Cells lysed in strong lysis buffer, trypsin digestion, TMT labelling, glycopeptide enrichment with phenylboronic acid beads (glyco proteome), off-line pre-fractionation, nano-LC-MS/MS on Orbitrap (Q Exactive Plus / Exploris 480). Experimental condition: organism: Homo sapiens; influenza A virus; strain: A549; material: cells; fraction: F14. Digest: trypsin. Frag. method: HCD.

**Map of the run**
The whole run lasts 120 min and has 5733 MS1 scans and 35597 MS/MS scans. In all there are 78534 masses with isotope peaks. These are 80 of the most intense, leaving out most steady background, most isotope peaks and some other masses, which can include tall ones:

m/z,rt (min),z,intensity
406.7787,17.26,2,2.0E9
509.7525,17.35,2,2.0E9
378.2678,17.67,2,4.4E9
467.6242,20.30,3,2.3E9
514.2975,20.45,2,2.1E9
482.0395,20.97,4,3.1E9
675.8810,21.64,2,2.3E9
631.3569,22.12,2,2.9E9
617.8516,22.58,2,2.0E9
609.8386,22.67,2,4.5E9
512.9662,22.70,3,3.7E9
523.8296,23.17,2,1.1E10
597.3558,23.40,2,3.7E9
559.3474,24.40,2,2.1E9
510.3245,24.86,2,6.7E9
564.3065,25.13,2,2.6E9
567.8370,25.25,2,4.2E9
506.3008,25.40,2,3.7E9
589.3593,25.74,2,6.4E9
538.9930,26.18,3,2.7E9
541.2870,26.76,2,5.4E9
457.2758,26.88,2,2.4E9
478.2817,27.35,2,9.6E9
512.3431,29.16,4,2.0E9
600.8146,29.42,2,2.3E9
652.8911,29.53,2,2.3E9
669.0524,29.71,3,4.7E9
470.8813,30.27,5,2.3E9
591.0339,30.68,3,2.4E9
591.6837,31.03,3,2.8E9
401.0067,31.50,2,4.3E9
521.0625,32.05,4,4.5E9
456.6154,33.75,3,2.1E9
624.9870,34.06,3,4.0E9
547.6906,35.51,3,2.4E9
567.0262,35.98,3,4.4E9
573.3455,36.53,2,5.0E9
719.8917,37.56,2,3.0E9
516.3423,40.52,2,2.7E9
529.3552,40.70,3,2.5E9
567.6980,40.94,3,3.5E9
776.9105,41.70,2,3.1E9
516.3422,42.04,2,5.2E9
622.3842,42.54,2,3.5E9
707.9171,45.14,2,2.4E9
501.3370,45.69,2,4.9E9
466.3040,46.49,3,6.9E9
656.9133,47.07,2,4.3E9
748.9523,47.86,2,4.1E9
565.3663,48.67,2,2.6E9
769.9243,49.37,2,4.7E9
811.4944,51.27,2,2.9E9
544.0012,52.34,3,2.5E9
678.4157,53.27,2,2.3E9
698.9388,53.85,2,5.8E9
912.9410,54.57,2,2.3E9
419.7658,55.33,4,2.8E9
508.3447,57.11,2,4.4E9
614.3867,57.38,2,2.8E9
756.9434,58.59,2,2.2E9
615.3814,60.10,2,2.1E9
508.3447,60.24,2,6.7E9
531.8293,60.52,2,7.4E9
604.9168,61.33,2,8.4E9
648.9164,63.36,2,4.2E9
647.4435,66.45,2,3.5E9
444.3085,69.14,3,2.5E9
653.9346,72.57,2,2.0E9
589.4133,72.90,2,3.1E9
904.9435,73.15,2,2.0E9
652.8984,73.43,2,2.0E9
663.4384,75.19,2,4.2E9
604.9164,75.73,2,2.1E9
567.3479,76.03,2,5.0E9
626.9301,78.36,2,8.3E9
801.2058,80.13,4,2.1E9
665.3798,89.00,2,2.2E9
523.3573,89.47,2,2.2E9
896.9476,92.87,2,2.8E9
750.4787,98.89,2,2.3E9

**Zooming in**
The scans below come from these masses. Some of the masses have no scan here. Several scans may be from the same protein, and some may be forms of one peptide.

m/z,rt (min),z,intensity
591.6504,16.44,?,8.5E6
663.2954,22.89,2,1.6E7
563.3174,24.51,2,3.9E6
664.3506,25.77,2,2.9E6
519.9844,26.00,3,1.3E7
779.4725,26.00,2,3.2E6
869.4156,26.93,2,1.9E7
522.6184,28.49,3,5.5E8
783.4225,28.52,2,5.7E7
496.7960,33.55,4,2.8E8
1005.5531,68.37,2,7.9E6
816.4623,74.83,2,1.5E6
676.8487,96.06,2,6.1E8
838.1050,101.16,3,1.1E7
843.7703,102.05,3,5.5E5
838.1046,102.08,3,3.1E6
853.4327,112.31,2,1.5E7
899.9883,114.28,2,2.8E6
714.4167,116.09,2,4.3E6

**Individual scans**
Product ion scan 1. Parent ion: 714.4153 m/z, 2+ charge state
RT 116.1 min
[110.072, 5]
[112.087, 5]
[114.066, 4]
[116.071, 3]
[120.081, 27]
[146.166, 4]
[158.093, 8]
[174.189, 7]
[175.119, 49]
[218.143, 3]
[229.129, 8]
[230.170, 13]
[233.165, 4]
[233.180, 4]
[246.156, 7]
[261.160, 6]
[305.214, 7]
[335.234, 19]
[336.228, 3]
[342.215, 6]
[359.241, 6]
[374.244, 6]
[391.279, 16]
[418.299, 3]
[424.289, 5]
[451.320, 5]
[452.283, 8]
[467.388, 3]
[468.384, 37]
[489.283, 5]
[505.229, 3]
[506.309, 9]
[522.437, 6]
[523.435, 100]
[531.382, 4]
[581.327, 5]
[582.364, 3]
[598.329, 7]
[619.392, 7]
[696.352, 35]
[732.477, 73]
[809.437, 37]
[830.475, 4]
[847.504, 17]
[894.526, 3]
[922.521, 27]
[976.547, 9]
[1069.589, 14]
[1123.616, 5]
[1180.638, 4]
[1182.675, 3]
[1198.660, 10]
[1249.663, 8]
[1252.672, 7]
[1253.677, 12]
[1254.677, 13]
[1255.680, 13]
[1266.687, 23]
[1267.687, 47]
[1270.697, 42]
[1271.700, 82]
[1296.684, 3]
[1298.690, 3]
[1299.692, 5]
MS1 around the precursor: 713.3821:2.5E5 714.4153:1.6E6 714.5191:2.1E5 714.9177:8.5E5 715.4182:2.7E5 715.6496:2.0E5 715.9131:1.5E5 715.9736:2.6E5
Ions assigned: 175.12: y1+ +R; 246.16: y2+ +A; 359.24: y3+ +L; 506.31: y4+ +F; 619.39: y5+ +I; 732.48: y6+ +L; 847.50: y7+ +D; 976.55: y8+ +E; 452.28: b1+ +(tmtpro)-F; 581.33: b2+ +E; 696.35: b3+ +D; 809.44: b4+ +L; 922.52: b5+ +I; 1069.59: b6+ +F; 1182.68: b7+ +L; 158.09: y1-NH3+; 229.13: y2-NH3+; 342.22: y3-NH3+; 489.28: y4-NH3+; 830.48: y7-NH3+; 424.29: a1+; 894.53: a5+; 374.24: int. LIF; 112.09: immonium R-NH3; 120.08: immonium F; 305.21: tag ion
Sequence: (tmtpro)-FEDLIFLAR - 0.99
From: Nucleoprotein (NP, A0A516TQ93, Influenza A virus)

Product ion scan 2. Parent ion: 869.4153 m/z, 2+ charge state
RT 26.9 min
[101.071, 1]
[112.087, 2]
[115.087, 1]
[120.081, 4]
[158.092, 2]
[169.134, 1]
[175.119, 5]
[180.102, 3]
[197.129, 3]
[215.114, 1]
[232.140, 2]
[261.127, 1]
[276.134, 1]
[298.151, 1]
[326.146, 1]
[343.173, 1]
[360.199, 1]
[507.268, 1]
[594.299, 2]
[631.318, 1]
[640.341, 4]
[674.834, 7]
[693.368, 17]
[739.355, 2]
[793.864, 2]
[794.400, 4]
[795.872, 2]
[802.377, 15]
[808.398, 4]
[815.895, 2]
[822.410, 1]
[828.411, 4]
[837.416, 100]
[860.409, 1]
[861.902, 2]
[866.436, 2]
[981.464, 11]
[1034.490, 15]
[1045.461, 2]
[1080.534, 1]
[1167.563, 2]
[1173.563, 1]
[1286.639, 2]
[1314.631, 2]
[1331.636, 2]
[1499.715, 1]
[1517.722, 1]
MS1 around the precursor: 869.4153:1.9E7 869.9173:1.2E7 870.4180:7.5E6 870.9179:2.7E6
Ions assigned: 175.12: y1+ +R; 232.14: y2+ +G; 360.20: y3+ +Q; 507.27: y4+ +F; 594.30: y5+ +S; 693.37: y6+ +V; 808.40: y7+ +D; 1034.49: y9+ +PE; 631.32: y11++ +AR; 674.83: y12++ +S; 739.36: y13++ +E; 261.13: b2+ +LM(ox); 1045.46: b9+; 158.09: y1-NH3+; 215.11: y2-NH3+; 343.17: y3-NH3+; 1173.56: y10-NH3+; 1331.64: y12-NH3+; 197.13: b2-CH4SO+; 640.34: b6-CH4SO+; 866.44: b8-CH4SO+; 981.46: b9-CH4SO+; 1080.53: b10-CH4SO+; 1167.56: b11-CH4SO+; 1314.63: b12-CH4SO+; 1499.72: b14-CH4SO+; 837.42: p-CH4SO++; 860.41: p-H2O++; 101.07: immonium Q; 112.09: immonium R-NH3; 120.08: immonium F
Sequence: LM(ox)ESARPEDVSFQGR - 0.50; or IM(ox)ESARPEDVSFQGR - 0.50
Leucine and isoleucine cannot be told apart here.
From: Nucleoprotein (NP, A0A516TQ93, Influenza A virus)

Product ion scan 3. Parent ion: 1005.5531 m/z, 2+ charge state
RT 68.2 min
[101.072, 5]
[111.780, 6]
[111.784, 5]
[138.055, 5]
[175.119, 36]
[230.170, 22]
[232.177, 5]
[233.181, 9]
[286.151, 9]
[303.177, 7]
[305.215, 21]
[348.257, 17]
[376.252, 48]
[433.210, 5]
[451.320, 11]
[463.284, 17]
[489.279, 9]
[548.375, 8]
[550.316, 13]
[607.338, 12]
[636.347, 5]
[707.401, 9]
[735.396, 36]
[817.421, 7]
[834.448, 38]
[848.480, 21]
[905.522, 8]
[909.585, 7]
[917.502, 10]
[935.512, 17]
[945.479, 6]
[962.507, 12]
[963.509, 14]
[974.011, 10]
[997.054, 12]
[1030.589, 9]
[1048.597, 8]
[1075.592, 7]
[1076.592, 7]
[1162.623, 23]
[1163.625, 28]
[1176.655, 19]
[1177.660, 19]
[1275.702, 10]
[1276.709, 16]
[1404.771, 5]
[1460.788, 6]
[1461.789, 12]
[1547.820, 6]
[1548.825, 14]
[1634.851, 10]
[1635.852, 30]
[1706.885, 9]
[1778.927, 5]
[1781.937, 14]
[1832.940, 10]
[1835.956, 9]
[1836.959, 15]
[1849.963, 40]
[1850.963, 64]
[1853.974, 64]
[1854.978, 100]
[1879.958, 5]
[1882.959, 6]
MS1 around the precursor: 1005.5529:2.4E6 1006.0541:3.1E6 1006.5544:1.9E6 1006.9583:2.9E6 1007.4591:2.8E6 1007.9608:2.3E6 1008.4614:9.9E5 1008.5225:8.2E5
Ions assigned: 175.12: y1+ +R; 303.18: y2+ +Q; 489.28: y4+ +SV; 636.35: y5+ +F; 834.45: y7+ +PT; 962.51: y8+ +Q; 1075.59: y9+ +I; 1162.62: y10+ +S; 1275.70: y11+ +I; 1460.79: y13+ +GQ; 1547.82: y14+ +S; 1634.85: y15+ +S; 376.25: b1+ +(tmtpro)-A; 463.28: b2+ +S; 550.32: b3+ +S; 607.34: b4+ +G; 735.40: b5+ +Q; 848.48: b6+ +I; 935.51: b7+ +S; 1048.60: b8+ +I; 1176.66: b9+ +Q; 286.15: y2-NH3+; 817.42: y7-NH3+; 945.48: y8-NH3+; 917.50: b7-H2O+; 1030.59: b8-H2O+; 348.26: a1+; 707.40: a5+; 433.21: int. PTFS; 101.07: immonium Q; 305.22: tag ion; 1076.59: y9+ 13C; 1163.63: y10+ 13C; 1177.66: b9+ 13C
Sequence: (tmtpro)-ASSGQISIQPTFSVQR - 0.99
From: Nucleoprotein (NP, A0A516TQ93, Influenza A virus)

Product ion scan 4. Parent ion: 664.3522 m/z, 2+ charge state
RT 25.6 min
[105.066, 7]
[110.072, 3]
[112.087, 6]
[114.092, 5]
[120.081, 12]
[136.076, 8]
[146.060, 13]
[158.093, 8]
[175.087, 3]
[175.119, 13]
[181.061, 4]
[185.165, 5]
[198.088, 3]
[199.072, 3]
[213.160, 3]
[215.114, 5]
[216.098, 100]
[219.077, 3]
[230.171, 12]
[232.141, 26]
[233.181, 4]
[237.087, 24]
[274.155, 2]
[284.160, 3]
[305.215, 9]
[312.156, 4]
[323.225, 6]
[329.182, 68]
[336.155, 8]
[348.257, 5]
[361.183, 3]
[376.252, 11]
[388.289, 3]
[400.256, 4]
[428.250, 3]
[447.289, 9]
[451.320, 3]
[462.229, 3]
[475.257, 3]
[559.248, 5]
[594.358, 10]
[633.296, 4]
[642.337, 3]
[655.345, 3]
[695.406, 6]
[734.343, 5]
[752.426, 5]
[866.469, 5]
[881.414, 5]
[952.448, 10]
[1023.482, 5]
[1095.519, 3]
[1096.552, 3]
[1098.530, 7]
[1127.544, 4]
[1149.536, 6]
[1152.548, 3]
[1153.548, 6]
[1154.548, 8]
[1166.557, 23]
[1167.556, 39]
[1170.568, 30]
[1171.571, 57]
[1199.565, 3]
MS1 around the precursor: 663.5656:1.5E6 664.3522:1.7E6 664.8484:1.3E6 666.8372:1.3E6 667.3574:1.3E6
Ions assigned: 175.12: y1+ +R; 232.14: y2+ +G; 361.18: y3+ +E; 462.23: y4+ +T; 633.30: y6+ +GN; 734.34: y7+ +T; 881.41: y8+ +F; 952.45: y9+ +A; 376.25: b1+ +(tmtpro)-A; 447.29: b2+ +A; 594.36: b3+ +F; 695.41: b4+ +T; 752.43: b5+ +G; 866.47: b6+ +N; 1096.55: b8+ +TE; 158.09: y1-NH3+; 215.11: y2-NH3+; 559.25: y5-NH3+; 348.26: a1+; 655.35: p-H2O++; 112.09: immonium R-NH3; 120.08: immonium F; 305.22: tag ion
Sequence: (tmtpro)-AAFTGNTEGR - 0.99
From: Nucleoprotein (NP, A0A516TQ93, Influenza A virus)

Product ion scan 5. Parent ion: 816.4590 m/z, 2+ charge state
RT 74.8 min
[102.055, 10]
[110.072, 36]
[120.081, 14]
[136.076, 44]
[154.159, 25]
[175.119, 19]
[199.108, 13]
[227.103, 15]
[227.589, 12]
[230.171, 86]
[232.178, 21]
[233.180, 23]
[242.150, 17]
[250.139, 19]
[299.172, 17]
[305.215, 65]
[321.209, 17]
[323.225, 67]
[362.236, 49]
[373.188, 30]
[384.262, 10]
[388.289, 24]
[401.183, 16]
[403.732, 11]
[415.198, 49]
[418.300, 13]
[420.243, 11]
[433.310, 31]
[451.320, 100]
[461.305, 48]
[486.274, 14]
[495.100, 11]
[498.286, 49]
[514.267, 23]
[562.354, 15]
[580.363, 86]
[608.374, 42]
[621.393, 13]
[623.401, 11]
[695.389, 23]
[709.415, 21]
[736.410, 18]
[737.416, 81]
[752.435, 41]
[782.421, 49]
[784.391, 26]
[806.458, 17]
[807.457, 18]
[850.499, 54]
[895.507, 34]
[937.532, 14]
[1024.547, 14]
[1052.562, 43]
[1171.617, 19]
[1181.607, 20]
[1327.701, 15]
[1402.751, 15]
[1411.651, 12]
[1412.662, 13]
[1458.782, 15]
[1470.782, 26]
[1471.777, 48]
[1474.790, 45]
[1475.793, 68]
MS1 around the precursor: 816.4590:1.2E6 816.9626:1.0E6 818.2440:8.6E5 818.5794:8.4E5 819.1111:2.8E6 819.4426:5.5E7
Ions assigned: 451.32: y1+ +K(tmtpro); 580.36: y2+ +E; 695.39: y3+ +D; 782.42: y4+ +S; 895.51: y5+ +L; 1024.55: y6+ +E; 1171.62: y7+ +F; 362.24: b1+ +(tmtpro)-G; 461.31: b2+ +V; 608.37: b3+ +F; 737.42: b4+ +E; 850.50: b5+ +L; 937.53: b6+ +S; 1052.56: b7+ +D; 1181.61: b8+ +E; 562.35: y2-H2O+; 433.31: a2+; 807.46: p-H2O++; 102.06: immonium E; 120.08: immonium F; 305.22: tag ion
Sequence: (tmtpro)-GVFELSDEK(tmtpro) - 0.50; or (tmtpro)-GVFEISDEK(tmtpro) - 0.50
Leucine and isoleucine cannot be told apart here.
From: Nucleoprotein (NP, A0A516TQ93, Influenza A virus)

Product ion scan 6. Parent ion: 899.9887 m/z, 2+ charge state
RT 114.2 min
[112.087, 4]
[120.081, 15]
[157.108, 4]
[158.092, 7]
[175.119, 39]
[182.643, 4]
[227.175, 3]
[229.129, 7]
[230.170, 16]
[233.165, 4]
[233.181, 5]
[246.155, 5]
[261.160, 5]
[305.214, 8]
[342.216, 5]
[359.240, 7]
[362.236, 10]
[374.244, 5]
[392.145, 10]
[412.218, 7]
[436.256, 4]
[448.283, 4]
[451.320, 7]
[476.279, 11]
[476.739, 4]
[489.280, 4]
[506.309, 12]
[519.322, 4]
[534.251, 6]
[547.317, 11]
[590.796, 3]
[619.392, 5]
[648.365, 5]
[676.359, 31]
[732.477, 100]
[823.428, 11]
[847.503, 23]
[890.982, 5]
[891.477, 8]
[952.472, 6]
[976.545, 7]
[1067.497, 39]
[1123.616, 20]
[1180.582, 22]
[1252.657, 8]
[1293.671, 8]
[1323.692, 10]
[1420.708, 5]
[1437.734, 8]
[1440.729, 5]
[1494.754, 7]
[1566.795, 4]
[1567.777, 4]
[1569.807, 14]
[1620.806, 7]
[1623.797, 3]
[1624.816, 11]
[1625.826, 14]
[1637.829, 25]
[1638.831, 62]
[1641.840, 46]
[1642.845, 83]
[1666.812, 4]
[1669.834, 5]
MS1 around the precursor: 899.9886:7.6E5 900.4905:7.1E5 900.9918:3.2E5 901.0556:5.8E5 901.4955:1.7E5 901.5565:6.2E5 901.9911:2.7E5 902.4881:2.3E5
Relative to scan 1, this peptide measures about 371.15 Da heavier. Recurring here: that scan's y1+, y2+, y3+, y4+, y5+, y6+, y7+ and y8+. Moved by the same mass: scan 1's b1+ to 823.43 (b5+ here), b2+ to 952.47 (b6+ here), b3+ to 1067.50 (b7+ here), b4+ to 1180.58 (b8+ here), b5+ to 1293.67 (b9+ here).
Ions assigned: 175.12: y1+ +R; 246.16: y2+ +A; 359.24: y3+ +L; 506.31: y4+ +F; 619.39: y5+ +I; 732.48: y6+ +L; 847.50: y7+ +D; 976.55: y8+ +E; 1123.62: y9+ +F; 1252.66: y10+ +E; 1323.69: y11+ +A; 1437.73: y12+ +N; 362.24: b1+ +(tmtpro)-G; 476.28: b2+ +N; 547.32: b3+ +A; 676.36: b4+ +E; 823.43: b5+ +F; 952.47: b6+ +E; 1067.50: b7+ +D; 1180.58: b8+ +L; 1293.67: b9+ +I; 1440.73: b10+ +F; 157.11: y1-H2O+; 158.09: y1-NH3+; 229.13: y2-NH3+; 342.22: y3-NH3+; 489.28: y4-NH3+; 1420.71: y12-NH3+; 448.28: a2+; 519.32: a3+; 648.37: a4+; 890.98: p-H2O++; 891.48: p-NH3++; 227.18: int. LI; 233.17: int. IF-CO; 261.16: int. IF; 374.24: int. LIF; 392.15: int. FED; 112.09: immonium R-NH3; 120.08: immonium F; 305.21: tag ion
Sequence: (tmtpro)-GNAEFEDLIFLAR - 0.99
From: Nucleoprotein (NP, A0A516TQ93, Influenza A virus)

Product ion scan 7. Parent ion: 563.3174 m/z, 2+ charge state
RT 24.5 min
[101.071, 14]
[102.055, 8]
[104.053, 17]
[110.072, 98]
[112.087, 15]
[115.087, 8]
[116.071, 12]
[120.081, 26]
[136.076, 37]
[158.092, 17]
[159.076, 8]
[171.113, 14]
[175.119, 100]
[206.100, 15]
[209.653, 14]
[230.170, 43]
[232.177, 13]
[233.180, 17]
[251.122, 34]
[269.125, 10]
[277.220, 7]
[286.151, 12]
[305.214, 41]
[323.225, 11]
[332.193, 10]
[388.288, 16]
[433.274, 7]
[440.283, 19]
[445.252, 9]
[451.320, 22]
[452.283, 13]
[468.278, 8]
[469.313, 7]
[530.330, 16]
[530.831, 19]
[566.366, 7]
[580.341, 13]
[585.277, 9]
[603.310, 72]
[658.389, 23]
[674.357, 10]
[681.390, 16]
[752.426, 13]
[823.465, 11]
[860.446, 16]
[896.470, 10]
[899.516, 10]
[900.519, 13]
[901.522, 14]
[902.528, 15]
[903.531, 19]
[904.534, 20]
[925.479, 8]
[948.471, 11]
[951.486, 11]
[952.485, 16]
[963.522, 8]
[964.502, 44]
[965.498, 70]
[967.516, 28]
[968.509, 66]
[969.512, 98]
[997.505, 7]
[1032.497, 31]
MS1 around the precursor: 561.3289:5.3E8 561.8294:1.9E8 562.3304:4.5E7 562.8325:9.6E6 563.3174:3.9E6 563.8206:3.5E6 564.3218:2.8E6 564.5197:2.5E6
Ions assigned: 175.12: y1+ +R; 445.25: y4+ +AAQ; 674.36: y6+ +QT; 452.28: b1+ +(tmtpro)-F; 580.34: b2+ +Q; 681.39: b3+ +T; 752.43: b4+ +A; 823.47: b5+ +A; 158.09: y1-NH3+; 286.15: y2-NH3+; 101.07: immonium Q; 112.09: immonium R-NH3; 120.08: immonium F; 305.21: tag ion
Sequence: (tmtpro)-FQTAAQR - 0.90
From: Nucleoprotein (NP, A0A516TQ93, Influenza A virus)

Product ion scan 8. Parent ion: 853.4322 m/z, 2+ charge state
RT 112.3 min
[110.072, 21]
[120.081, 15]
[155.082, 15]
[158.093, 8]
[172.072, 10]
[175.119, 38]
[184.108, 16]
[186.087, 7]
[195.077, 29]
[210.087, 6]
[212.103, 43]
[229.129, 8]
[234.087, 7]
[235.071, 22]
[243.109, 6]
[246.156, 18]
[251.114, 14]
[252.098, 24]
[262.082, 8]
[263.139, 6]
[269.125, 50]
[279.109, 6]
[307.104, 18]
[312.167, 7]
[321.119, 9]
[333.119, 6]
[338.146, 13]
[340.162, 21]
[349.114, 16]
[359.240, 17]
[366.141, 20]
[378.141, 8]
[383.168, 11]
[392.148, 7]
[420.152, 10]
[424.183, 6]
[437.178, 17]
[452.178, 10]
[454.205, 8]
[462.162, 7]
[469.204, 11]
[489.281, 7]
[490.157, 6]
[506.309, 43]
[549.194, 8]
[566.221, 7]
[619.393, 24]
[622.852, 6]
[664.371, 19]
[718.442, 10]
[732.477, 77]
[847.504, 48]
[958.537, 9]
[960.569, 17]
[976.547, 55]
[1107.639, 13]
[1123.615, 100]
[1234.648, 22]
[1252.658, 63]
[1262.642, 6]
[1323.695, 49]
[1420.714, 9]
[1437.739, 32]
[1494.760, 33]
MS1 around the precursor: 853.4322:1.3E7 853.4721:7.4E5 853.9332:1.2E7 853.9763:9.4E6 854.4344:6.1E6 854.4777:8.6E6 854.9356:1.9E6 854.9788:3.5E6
Against scan 6, the neutral mass is about 93.11 Da lighter. Shared peaks include that scan's y5+, y6+, y7+, y8+, y9+, y10+, y11+ and y12+. Moved by the same mass: that scan's b1+ to 269.13 (b3+ here), b2+ to 383.17 (b4+ here), b3+ to 454.21 (b5+ here).
Ions assigned: 175.12: y1+ +R; 246.16: y2+ +A; 359.24: y3+ +L; 506.31: y4+ +F; 619.39: y5+ +I; 732.48: y6+ +L; 847.50: y7+ +D; 976.55: y8+ +E; 1123.62: y9+ +F; 1252.66: y10+ +E; 1323.70: y11+ +A; 1437.74: y12+ +N; 1494.76: y13+ +G; 212.10: b2+ +NP; 269.13: b3+ +G; 383.17: b4+ +N; 454.21: b5+ +A; 158.09: y1-NH3+; 229.13: y2-NH3+; 489.28: y4-NH3+; 958.54: y8-H2O+; 1234.65: y10-H2O+; 1420.71: y12-NH3+; 195.08: b2-NH3+; 251.11: b3-H2O+; 252.10: b3-NH3+; 366.14: b4-NH3+; 437.18: b5-NH3+; 566.22: b6-NH3+; 184.11: a2+; 155.08: int. PG; 172.07: int. GN; 186.09: int. NA; 243.11: int. GNA; 340.16: int. PGNA; 392.15: int. FED; 469.20: int. PGNAE; 120.08: immonium F
Sequence: NPGNAEFEDLIFLAR - 0.99
From: Nucleoprotein (NP, A0A516TQ93, Influenza A virus)

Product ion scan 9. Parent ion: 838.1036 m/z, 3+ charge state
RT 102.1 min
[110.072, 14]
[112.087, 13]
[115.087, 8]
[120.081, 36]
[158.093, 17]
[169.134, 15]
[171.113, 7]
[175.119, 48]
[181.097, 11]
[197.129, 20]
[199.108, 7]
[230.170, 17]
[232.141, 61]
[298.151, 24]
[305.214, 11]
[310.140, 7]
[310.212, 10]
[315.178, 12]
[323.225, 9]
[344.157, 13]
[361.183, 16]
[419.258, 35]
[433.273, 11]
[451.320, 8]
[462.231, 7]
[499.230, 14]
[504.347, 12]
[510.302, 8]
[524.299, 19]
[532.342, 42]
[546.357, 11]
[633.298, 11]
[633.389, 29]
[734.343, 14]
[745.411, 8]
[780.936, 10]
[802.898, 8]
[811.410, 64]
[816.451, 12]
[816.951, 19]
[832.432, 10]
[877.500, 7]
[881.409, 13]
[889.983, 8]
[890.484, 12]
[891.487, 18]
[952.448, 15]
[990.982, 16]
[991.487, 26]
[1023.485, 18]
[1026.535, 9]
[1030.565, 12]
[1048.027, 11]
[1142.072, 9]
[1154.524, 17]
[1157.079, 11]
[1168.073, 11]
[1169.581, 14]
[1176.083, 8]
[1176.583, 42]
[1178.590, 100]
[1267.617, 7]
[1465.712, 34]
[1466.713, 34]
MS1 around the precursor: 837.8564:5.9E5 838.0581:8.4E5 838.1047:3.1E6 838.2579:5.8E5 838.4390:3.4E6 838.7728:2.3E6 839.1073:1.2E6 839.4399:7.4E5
Compared with scan 4, the neutral mass is about 1184.60 Da heavier. Recurring here: that scan's y1+, y2+, y3+, y4+, y6+, y7+, y8+ and y9+.
Ions assigned: 175.12: y1+ +R; 232.14: y2+ +G; 361.18: y3+ +E; 181.10: y3++; 462.23: y4+ +T; 633.30: y6+ +GN; 734.34: y7+ +T; 881.41: y8+ +F; 952.45: y9+ +A; 1023.49: y10+ +A; 1154.52: y11+ +M; 1267.62: y12+ +I; 1465.71: y14+ +PT; 811.41: y15++ +R; 990.98: y18++ +PFD; 419.26: b1+ +(tmtpro)-N; 532.34: b2+ +L; 891.49: b5+ +PFD; 524.30: b6++ +R; 745.41: b10++; 780.94: b11++ +A; 816.45: b12++ +A; 889.98: b13++ +F; 158.09: y1-NH3+; 344.16: y3-NH3+; 802.90: y15-NH3++; 1030.57: b6-NH3+; 504.35: a2+; 832.43: p-NH3+++; 171.11: int. PT-CO; 199.11: int. PT; 112.09: immonium R-NH3; 120.08: immonium F; 305.21: tag ion; 816.95: b12++ 13C; 890.48: b13++ 13C; 991.49: y18++ 13C; 1466.71: y14+ 13C
Sequence: (tmtpro)-NLPFDRPTIMAAFTGNTEGR - 0.99
From: Nucleoprotein (NP, A0A516TQ93, Influenza A virus)

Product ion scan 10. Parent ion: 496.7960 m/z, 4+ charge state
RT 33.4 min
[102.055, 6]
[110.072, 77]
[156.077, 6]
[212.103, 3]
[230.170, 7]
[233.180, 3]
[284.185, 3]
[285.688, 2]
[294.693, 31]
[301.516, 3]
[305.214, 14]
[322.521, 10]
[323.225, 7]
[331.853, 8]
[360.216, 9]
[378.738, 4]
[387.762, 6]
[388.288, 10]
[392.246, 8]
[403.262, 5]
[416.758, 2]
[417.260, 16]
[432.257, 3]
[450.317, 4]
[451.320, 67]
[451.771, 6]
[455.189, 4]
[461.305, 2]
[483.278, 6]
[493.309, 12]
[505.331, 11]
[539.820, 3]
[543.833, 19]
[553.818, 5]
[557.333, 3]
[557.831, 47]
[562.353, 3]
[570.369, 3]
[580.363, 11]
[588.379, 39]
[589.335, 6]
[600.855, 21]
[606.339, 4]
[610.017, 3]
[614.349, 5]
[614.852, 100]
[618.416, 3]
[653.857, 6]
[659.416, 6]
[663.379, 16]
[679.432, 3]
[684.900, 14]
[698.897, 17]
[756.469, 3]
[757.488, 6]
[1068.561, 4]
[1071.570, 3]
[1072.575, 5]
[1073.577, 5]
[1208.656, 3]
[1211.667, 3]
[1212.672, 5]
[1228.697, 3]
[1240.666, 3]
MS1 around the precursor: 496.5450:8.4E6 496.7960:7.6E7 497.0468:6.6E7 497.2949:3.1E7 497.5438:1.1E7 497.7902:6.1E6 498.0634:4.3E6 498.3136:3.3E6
Ions assigned: 451.32: y1+ +K(tmtpro); 588.38: y2+ +H; 294.69: y2++; 659.42: y3+ +A; 756.47: y4+ +P; 378.74: y4++; 392.25: b1+ +(tmtpro)-S; 505.33: b2+ +L; 618.42: b3+ +I; 387.76: b4++ +R; 493.31: b6++ +PN; 557.83: b7++ +E; 1228.70: b8+ +N; 614.85: b8++; 663.38: b9++ +P; 698.90: b10++ +A; 570.37: y2-H2O+; 757.49: b4-NH3+; 1211.67: b8-NH3+; 606.34: b8-NH3++; 212.10: int. PN; 455.19: int. PNEN; 102.06: immonium E; 110.07: immonium H; 305.21: tag ion
Sequence: (tmtpro)-SLIRPNENPAHK(tmtpro) - 0.70; or (tmtpro)-SIIRPNENPAHK(tmtpro) - 0.30
Leucine and isoleucine cannot be told apart here.
From: Nucleoprotein (NP, A0A516TQ93, Influenza A virus)

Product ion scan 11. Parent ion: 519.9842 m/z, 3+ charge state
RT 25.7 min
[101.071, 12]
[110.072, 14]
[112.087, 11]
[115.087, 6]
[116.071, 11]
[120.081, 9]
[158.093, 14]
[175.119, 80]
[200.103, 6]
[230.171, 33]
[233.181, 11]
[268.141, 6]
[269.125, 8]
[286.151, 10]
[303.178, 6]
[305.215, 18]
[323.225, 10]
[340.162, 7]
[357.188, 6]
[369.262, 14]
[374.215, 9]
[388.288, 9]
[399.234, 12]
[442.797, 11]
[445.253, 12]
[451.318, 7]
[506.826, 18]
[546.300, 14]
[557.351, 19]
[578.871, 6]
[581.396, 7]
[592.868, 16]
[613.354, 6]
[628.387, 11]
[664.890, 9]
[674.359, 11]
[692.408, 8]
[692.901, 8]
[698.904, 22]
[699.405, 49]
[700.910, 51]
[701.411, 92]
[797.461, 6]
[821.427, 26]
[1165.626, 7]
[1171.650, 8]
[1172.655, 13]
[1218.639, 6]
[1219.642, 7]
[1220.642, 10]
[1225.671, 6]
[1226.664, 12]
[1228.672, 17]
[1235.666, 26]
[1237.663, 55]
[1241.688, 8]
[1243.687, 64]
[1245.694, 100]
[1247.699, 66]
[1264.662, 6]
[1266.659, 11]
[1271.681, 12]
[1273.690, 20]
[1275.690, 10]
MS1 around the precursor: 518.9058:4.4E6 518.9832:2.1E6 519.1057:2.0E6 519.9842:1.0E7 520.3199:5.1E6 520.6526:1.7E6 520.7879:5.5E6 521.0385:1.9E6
Against scan 7, the neutral mass is about 432.31 Da heavier. The peaks in common include scan 7's y1+, y4+ and y6+.
Ions assigned: 175.12: y1+ +R; 303.18: y2+ +Q; 374.22: y3+ +A; 445.25: y4+ +A; 546.30: y5+ +T; 674.36: y6+ +Q; 821.43: y7+ +F; 369.26: b1++ +(tmtpro)-K(tmtpro); 442.80: b2++ +F; 506.83: b3++ +Q; 557.35: b4++ +T; 592.87: b5++ +A; 628.39: b6++ +A; 158.09: y1-NH3+; 286.15: y2-NH3+; 357.19: y3-NH3+; 101.07: immonium Q; 112.09: immonium R-NH3; 120.08: immonium F; 305.22: tag ion
Sequence: (tmtpro)-K(tmtpro)FQTAAQR - 0.99
From: Nucleoprotein (NP, A0A516TQ93, Influenza A virus)

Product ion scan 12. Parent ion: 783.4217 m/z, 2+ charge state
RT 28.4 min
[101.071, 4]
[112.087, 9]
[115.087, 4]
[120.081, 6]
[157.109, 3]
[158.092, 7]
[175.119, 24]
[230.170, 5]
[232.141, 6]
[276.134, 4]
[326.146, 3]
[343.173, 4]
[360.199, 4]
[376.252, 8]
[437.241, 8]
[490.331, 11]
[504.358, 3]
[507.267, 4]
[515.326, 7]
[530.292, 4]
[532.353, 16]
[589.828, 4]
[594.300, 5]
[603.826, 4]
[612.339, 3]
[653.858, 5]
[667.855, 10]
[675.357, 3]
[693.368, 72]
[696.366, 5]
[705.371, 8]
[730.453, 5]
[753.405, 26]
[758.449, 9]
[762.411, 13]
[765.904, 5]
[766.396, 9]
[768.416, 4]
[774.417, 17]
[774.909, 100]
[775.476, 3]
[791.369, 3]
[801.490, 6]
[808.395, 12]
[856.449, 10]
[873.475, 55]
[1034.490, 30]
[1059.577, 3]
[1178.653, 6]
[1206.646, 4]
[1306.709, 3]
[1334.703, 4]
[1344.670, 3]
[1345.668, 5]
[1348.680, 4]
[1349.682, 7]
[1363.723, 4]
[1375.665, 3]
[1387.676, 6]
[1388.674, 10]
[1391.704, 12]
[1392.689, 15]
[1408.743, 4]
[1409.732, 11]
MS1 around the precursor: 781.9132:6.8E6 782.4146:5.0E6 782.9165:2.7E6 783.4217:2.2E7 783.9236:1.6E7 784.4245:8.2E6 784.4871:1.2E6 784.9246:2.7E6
Ions assigned: 175.12: y1+ +R; 232.14: y2+ +G; 360.20: y3+ +Q; 507.27: y4+ +F; 594.30: y5+ +S; 693.37: y6+ +V; 808.40: y7+ +D; 1034.49: y9+ +PE; 376.25: b1+ +(tmtpro)-A; 532.35: b2+ +R; 758.45: b4+ +PE; 873.48: b5+ +D; 437.24: b5++; 1059.58: b7+ +VS; 530.29: b7++; 1206.65: b8+ +F; 603.83: b8++; 1334.70: b9+ +Q; 667.86: b9++; 696.37: b10++ +G; 157.11: y1-H2O+; 158.09: y1-NH3+; 343.17: y3-NH3+; 675.36: y6-H2O+; 791.37: y7-NH3+; 515.33: b2-NH3+; 856.45: b5-NH3+; 504.36: a2+; 730.45: a4+; 1178.65: a8+; 1306.71: a9+; 774.42: p-H2O++; 774.91: p-NH3++; 276.13: int. FQ; 101.07: immonium Q; 112.09: immonium R-NH3; 120.08: immonium F
Sequence: (tmtpro)-ARPEDVSFQGR - 0.99
From: Nucleoprotein (NP, A0A516TQ93, Influenza A virus)

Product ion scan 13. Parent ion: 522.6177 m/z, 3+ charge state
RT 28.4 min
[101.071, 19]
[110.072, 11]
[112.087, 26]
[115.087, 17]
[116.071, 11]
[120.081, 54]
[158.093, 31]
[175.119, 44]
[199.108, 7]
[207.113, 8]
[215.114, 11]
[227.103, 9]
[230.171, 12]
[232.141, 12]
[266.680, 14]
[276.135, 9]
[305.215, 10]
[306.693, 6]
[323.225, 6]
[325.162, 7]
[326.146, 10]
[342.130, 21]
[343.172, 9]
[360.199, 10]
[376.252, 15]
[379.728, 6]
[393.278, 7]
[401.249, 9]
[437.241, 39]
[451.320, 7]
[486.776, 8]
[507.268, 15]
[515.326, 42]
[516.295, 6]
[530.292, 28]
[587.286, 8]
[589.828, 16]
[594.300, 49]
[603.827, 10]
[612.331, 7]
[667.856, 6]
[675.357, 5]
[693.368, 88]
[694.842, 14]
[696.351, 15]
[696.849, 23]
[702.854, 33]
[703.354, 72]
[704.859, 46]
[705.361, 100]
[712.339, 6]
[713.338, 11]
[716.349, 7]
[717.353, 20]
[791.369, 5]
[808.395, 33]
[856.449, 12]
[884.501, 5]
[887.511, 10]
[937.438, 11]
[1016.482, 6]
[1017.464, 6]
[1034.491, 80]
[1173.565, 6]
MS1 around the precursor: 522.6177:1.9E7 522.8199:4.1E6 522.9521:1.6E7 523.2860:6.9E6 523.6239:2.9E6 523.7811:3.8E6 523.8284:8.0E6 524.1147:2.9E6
The same neutral mass as scan 12, at another charge and at about the same time. Recurring here: that scan's y1+, y2+, y3+, y4+, y5+, y6+, y7+ and y9+.
Ions assigned: 175.12: y1+ +R; 232.14: y2+ +G; 360.20: y3+ +Q; 507.27: y4+ +F; 594.30: y5+ +S; 693.37: y6+ +V; 808.40: y7+ +D; 937.44: y8+ +E; 1034.49: y9+ +P; 376.25: b1+ +(tmtpro)-A; 266.68: b2++ +R; 379.73: b4++ +PE; 437.24: b5++ +D; 486.78: b6++ +V; 530.29: b7++ +S; 603.83: b8++ +F; 667.86: b9++ +Q; 158.09: y1-NH3+; 215.11: y2-NH3+; 343.17: y3-NH3+; 675.36: y6-H2O+; 791.37: y7-NH3+; 1016.48: y9-H2O+; 1017.46: y9-NH3+; 1173.57: y10-NH3+; 587.29: y10-NH3++; 515.33: b2-NH3+; 306.69: b3-NH3++; 856.45: b5-NH3+; 199.11: int. PE-CO; 227.10: int. PE; 276.14: int. FQ; 342.13: int. PED; 101.07: immonium Q; 112.09: immonium R-NH3; 120.08: immonium F; 305.22: tag ion
Sequence: (tmtpro)-ARPEDVSFQGR - 0.99
From: Nucleoprotein (NP, A0A516TQ93, Influenza A virus)

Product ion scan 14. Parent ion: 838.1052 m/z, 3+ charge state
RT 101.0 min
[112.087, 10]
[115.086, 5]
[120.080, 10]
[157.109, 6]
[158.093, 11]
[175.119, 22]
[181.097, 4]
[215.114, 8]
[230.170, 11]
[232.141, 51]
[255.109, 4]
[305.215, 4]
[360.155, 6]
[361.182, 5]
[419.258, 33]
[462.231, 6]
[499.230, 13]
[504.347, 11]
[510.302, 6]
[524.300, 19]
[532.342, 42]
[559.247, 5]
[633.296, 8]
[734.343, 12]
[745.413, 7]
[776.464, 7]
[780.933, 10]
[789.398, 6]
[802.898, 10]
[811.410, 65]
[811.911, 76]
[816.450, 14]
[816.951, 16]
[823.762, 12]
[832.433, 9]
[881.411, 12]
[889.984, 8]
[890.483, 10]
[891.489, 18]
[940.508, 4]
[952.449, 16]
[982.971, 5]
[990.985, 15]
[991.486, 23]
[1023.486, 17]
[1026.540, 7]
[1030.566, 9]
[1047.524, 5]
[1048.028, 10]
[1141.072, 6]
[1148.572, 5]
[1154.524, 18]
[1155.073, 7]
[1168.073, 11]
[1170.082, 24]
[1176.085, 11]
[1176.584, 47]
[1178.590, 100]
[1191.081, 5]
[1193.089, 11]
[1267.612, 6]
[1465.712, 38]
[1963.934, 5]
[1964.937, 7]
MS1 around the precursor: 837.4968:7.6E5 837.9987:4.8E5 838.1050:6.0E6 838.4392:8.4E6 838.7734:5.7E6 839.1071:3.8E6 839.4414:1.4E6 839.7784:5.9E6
The same precursor as scan 9. Shared peaks include scan 9's y8+, y9+, y10+, y11+, y12+, y14+, y15++ and y18++.
Ions assigned: 175.12: y1+ +R; 232.14: y2+ +G; 361.18: y3+ +E; 181.10: y3++; 462.23: y4+ +T; 633.30: y6+ +GN; 734.34: y7+ +T; 881.41: y8+ +F; 952.45: y9+ +A; 1023.49: y10+ +A; 1154.52: y11+ +M; 1267.61: y12+ +I; 1465.71: y14+ +PT; 811.41: y15++ +R; 990.99: y18++ +PFD; 1047.52: y19++ +L; 419.26: b1+ +(tmtpro)-N; 532.34: b2+ +L; 776.46: b4+ +PF; 891.49: b5+ +D; 524.30: b6++ +R; 745.41: b10++; 780.93: b11++ +A; 816.45: b12++ +A; 889.98: b13++ +F; 940.51: b14++ +T; 157.11: y1-H2O+; 158.09: y1-NH3+; 215.11: y2-NH3+; 559.25: y5-NH3+; 802.90: y15-NH3++; 1963.93: y18-NH3+; 1030.57: b6-NH3+; 504.35: a2+; 832.43: p-NH3+++; 360.16: int. PFD; 112.09: immonium R-NH3; 120.08: immonium F; 305.22: tag ion; 811.91: y15++ 13C; 816.95: b12++ 13C; 890.48: b13++ 13C; 991.49: y18++ 13C; 1048.03: y19++ 13C; 1964.94: y18-NH3+ 13C
Sequence: (tmtpro)-NLPFDRPTIMAAFTGNTEGR - 0.99
From: Nucleoprotein (NP, A0A516TQ93, Influenza A virus)

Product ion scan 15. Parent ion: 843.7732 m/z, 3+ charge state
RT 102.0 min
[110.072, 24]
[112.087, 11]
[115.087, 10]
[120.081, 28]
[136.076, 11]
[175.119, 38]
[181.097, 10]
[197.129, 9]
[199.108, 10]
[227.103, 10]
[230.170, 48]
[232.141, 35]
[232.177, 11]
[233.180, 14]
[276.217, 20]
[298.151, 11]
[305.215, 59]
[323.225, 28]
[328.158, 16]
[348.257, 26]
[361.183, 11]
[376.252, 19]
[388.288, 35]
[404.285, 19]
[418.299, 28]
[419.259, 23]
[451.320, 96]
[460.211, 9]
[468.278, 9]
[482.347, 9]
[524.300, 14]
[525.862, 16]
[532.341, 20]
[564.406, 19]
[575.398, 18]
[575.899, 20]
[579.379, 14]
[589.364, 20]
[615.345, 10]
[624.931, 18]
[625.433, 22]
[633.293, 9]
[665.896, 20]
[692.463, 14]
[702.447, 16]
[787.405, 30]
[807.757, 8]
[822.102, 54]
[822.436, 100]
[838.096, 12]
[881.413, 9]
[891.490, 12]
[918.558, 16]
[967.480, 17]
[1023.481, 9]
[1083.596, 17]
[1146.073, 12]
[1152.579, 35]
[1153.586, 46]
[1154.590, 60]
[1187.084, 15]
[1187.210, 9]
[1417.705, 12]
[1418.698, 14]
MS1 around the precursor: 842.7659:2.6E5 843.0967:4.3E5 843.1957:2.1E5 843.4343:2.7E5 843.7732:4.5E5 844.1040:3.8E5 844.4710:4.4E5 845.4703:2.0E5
Ions assigned: 175.12: y1+ +R; 232.14: y2+ +G; 361.18: y3+ +E; 181.10: y3++; 633.29: y6+ +GNT; 881.41: y8+ +FT; 1023.48: y10+ +AA; 419.26: b1+ +(tmtpro)-N; 532.34: b2+ +L; 891.49: b5+ +PFD; 524.30: b6++ +R; 1417.71: y14-CH4SO+; 822.10: p-CH4SO+++; 112.09: immonium R-NH3; 120.08: immonium F; 305.22: tag ion; 822.44: p-CH4SO+++ 13C; 1418.70: y14-CH4SO+ 13C
Sequence: (tmtpro)-NLPFDRPTIM(ox)AAFTGNTEGR via the M+1 peak - 0.99
From: Nucleoprotein (NP, A0A516TQ93, Influenza A virus)

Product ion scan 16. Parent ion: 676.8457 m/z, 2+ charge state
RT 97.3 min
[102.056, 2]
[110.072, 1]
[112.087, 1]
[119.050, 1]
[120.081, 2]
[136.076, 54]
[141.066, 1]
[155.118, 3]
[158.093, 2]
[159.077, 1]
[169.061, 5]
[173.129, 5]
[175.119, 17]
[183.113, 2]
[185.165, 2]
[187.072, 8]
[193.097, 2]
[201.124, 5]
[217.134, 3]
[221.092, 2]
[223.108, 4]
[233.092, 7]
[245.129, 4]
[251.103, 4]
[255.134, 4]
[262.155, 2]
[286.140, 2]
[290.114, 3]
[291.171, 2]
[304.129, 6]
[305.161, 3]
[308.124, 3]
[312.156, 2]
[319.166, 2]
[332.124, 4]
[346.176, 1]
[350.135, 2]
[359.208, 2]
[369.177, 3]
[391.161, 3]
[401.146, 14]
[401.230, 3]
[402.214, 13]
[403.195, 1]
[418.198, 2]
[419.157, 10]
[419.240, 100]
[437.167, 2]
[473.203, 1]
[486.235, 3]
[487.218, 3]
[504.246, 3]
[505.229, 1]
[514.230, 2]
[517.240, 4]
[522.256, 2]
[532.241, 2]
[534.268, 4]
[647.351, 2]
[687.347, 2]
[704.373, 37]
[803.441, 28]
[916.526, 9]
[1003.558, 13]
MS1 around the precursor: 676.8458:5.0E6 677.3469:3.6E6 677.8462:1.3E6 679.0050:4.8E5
Ions assigned: 175.12: y1+ +R; 419.24: y3+ +PF; 534.27: y4+ +D; 647.35: y5+ +I; 704.37: y6+ +G; 803.44: y7+ +V; 916.53: y8+ +L; 1003.56: y9+ +S; 187.07: b2+ +EG; 350.14: b3+ +Y; 437.17: b4+ +S; 158.09: y1-NH3+; 305.16: y2-NH3+; 401.23: y3-H2O+; 402.21: y3-NH3+; 517.24: y4-NH3+; 687.35: y6-NH3+; 169.06: b2-H2O+; 332.12: b3-H2O+; 419.16: b4-H2O+; 532.24: b5-H2O+; 102.06: a1+; 159.08: a2+; 173.13: int. SL-CO; 183.11: int. SL-H2O; 193.10: int. GY-CO; 201.12: int. SL; 217.13: int. PF-CO; 221.09: int. GY; 223.11: int. YS-CO; 233.09: int. YS-H2O; 245.13: int. PF; 251.10: int. YS; 286.14: int. GID; 290.11: int. GYS-H2O; 308.12: int. GYS; 112.09: immonium R-NH3; 120.08: immonium F; 136.08: immonium Y
Sequence: EGYSLVGIDPFR - 0.50; or EGYSLVGLDPFR - 0.50
Leucine and isoleucine cannot be told apart here.
From: Nucleoprotein (NP, A0A516TQ93, Influenza A virus)

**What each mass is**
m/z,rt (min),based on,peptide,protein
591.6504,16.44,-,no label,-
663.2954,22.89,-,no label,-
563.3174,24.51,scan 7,(tmtpro)-FQTAAQR,Nucleoprotein (A0A516TQ93)
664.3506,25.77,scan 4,(tmtpro)-AAFTGNTEGR,Nucleoprotein (A0A516TQ93)
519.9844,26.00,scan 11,(tmtpro)-K(tmtpro)FQTAAQR,Nucleoprotein (A0A516TQ93)
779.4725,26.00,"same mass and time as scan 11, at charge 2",(tmtpro)-K(tmtpro)FQTAAQR,Nucleoprotein (A0A516TQ93)
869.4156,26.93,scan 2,LM(ox)ESARPEDVSFQGR (I or L uncertain),Nucleoprotein (A0A516TQ93)
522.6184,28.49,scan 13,(tmtpro)-ARPEDVSFQGR,Nucleoprotein (A0A516TQ93)
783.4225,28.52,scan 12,(tmtpro)-ARPEDVSFQGR,Nucleoprotein (A0A516TQ93)
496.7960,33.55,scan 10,(tmtpro)-SLIRPNENPAHK(tmtpro) (I or L uncertain),Nucleoprotein (A0A516TQ93)
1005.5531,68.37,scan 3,(tmtpro)-ASSGQISIQPTFSVQR,Nucleoprotein (A0A516TQ93)
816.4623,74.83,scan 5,(tmtpro)-GVFELSDEK(tmtpro) (I or L uncertain),Nucleoprotein (A0A516TQ93)
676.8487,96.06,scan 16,EGYSLVGIDPFR (I or L uncertain),Nucleoprotein (A0A516TQ93)
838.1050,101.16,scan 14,(tmtpro)-NLPFDRPTIMAAFTGNTEGR,Nucleoprotein (A0A516TQ93)
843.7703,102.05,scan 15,(tmtpro)-NLPFDRPTIM(ox)AAFTGNTEGR via the M+1 peak,Nucleoprotein (A0A516TQ93)
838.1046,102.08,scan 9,(tmtpro)-NLPFDRPTIMAAFTGNTEGR,Nucleoprotein (A0A516TQ93)
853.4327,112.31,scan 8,NPGNAEFEDLIFLAR,Nucleoprotein (A0A516TQ93)
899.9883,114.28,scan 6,(tmtpro)-GNAEFEDLIFLAR,Nucleoprotein (A0A516TQ93)
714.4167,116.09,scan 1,(tmtpro)-FEDLIFLAR,Nucleoprotein (A0A516TQ93)

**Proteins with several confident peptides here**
- Scans 1, 2, 3, 4, 5, 6, 7, 8, 9, 10, 11, 12, 13, 14, 15 and 16: 13 peptides of Nucleoprotein (NP, A0A516TQ93, Influenza A virus). These scans cover residues 229-236, 247-261, 294-305, 314-325, 401-436 and 447-470 of its 498 residues.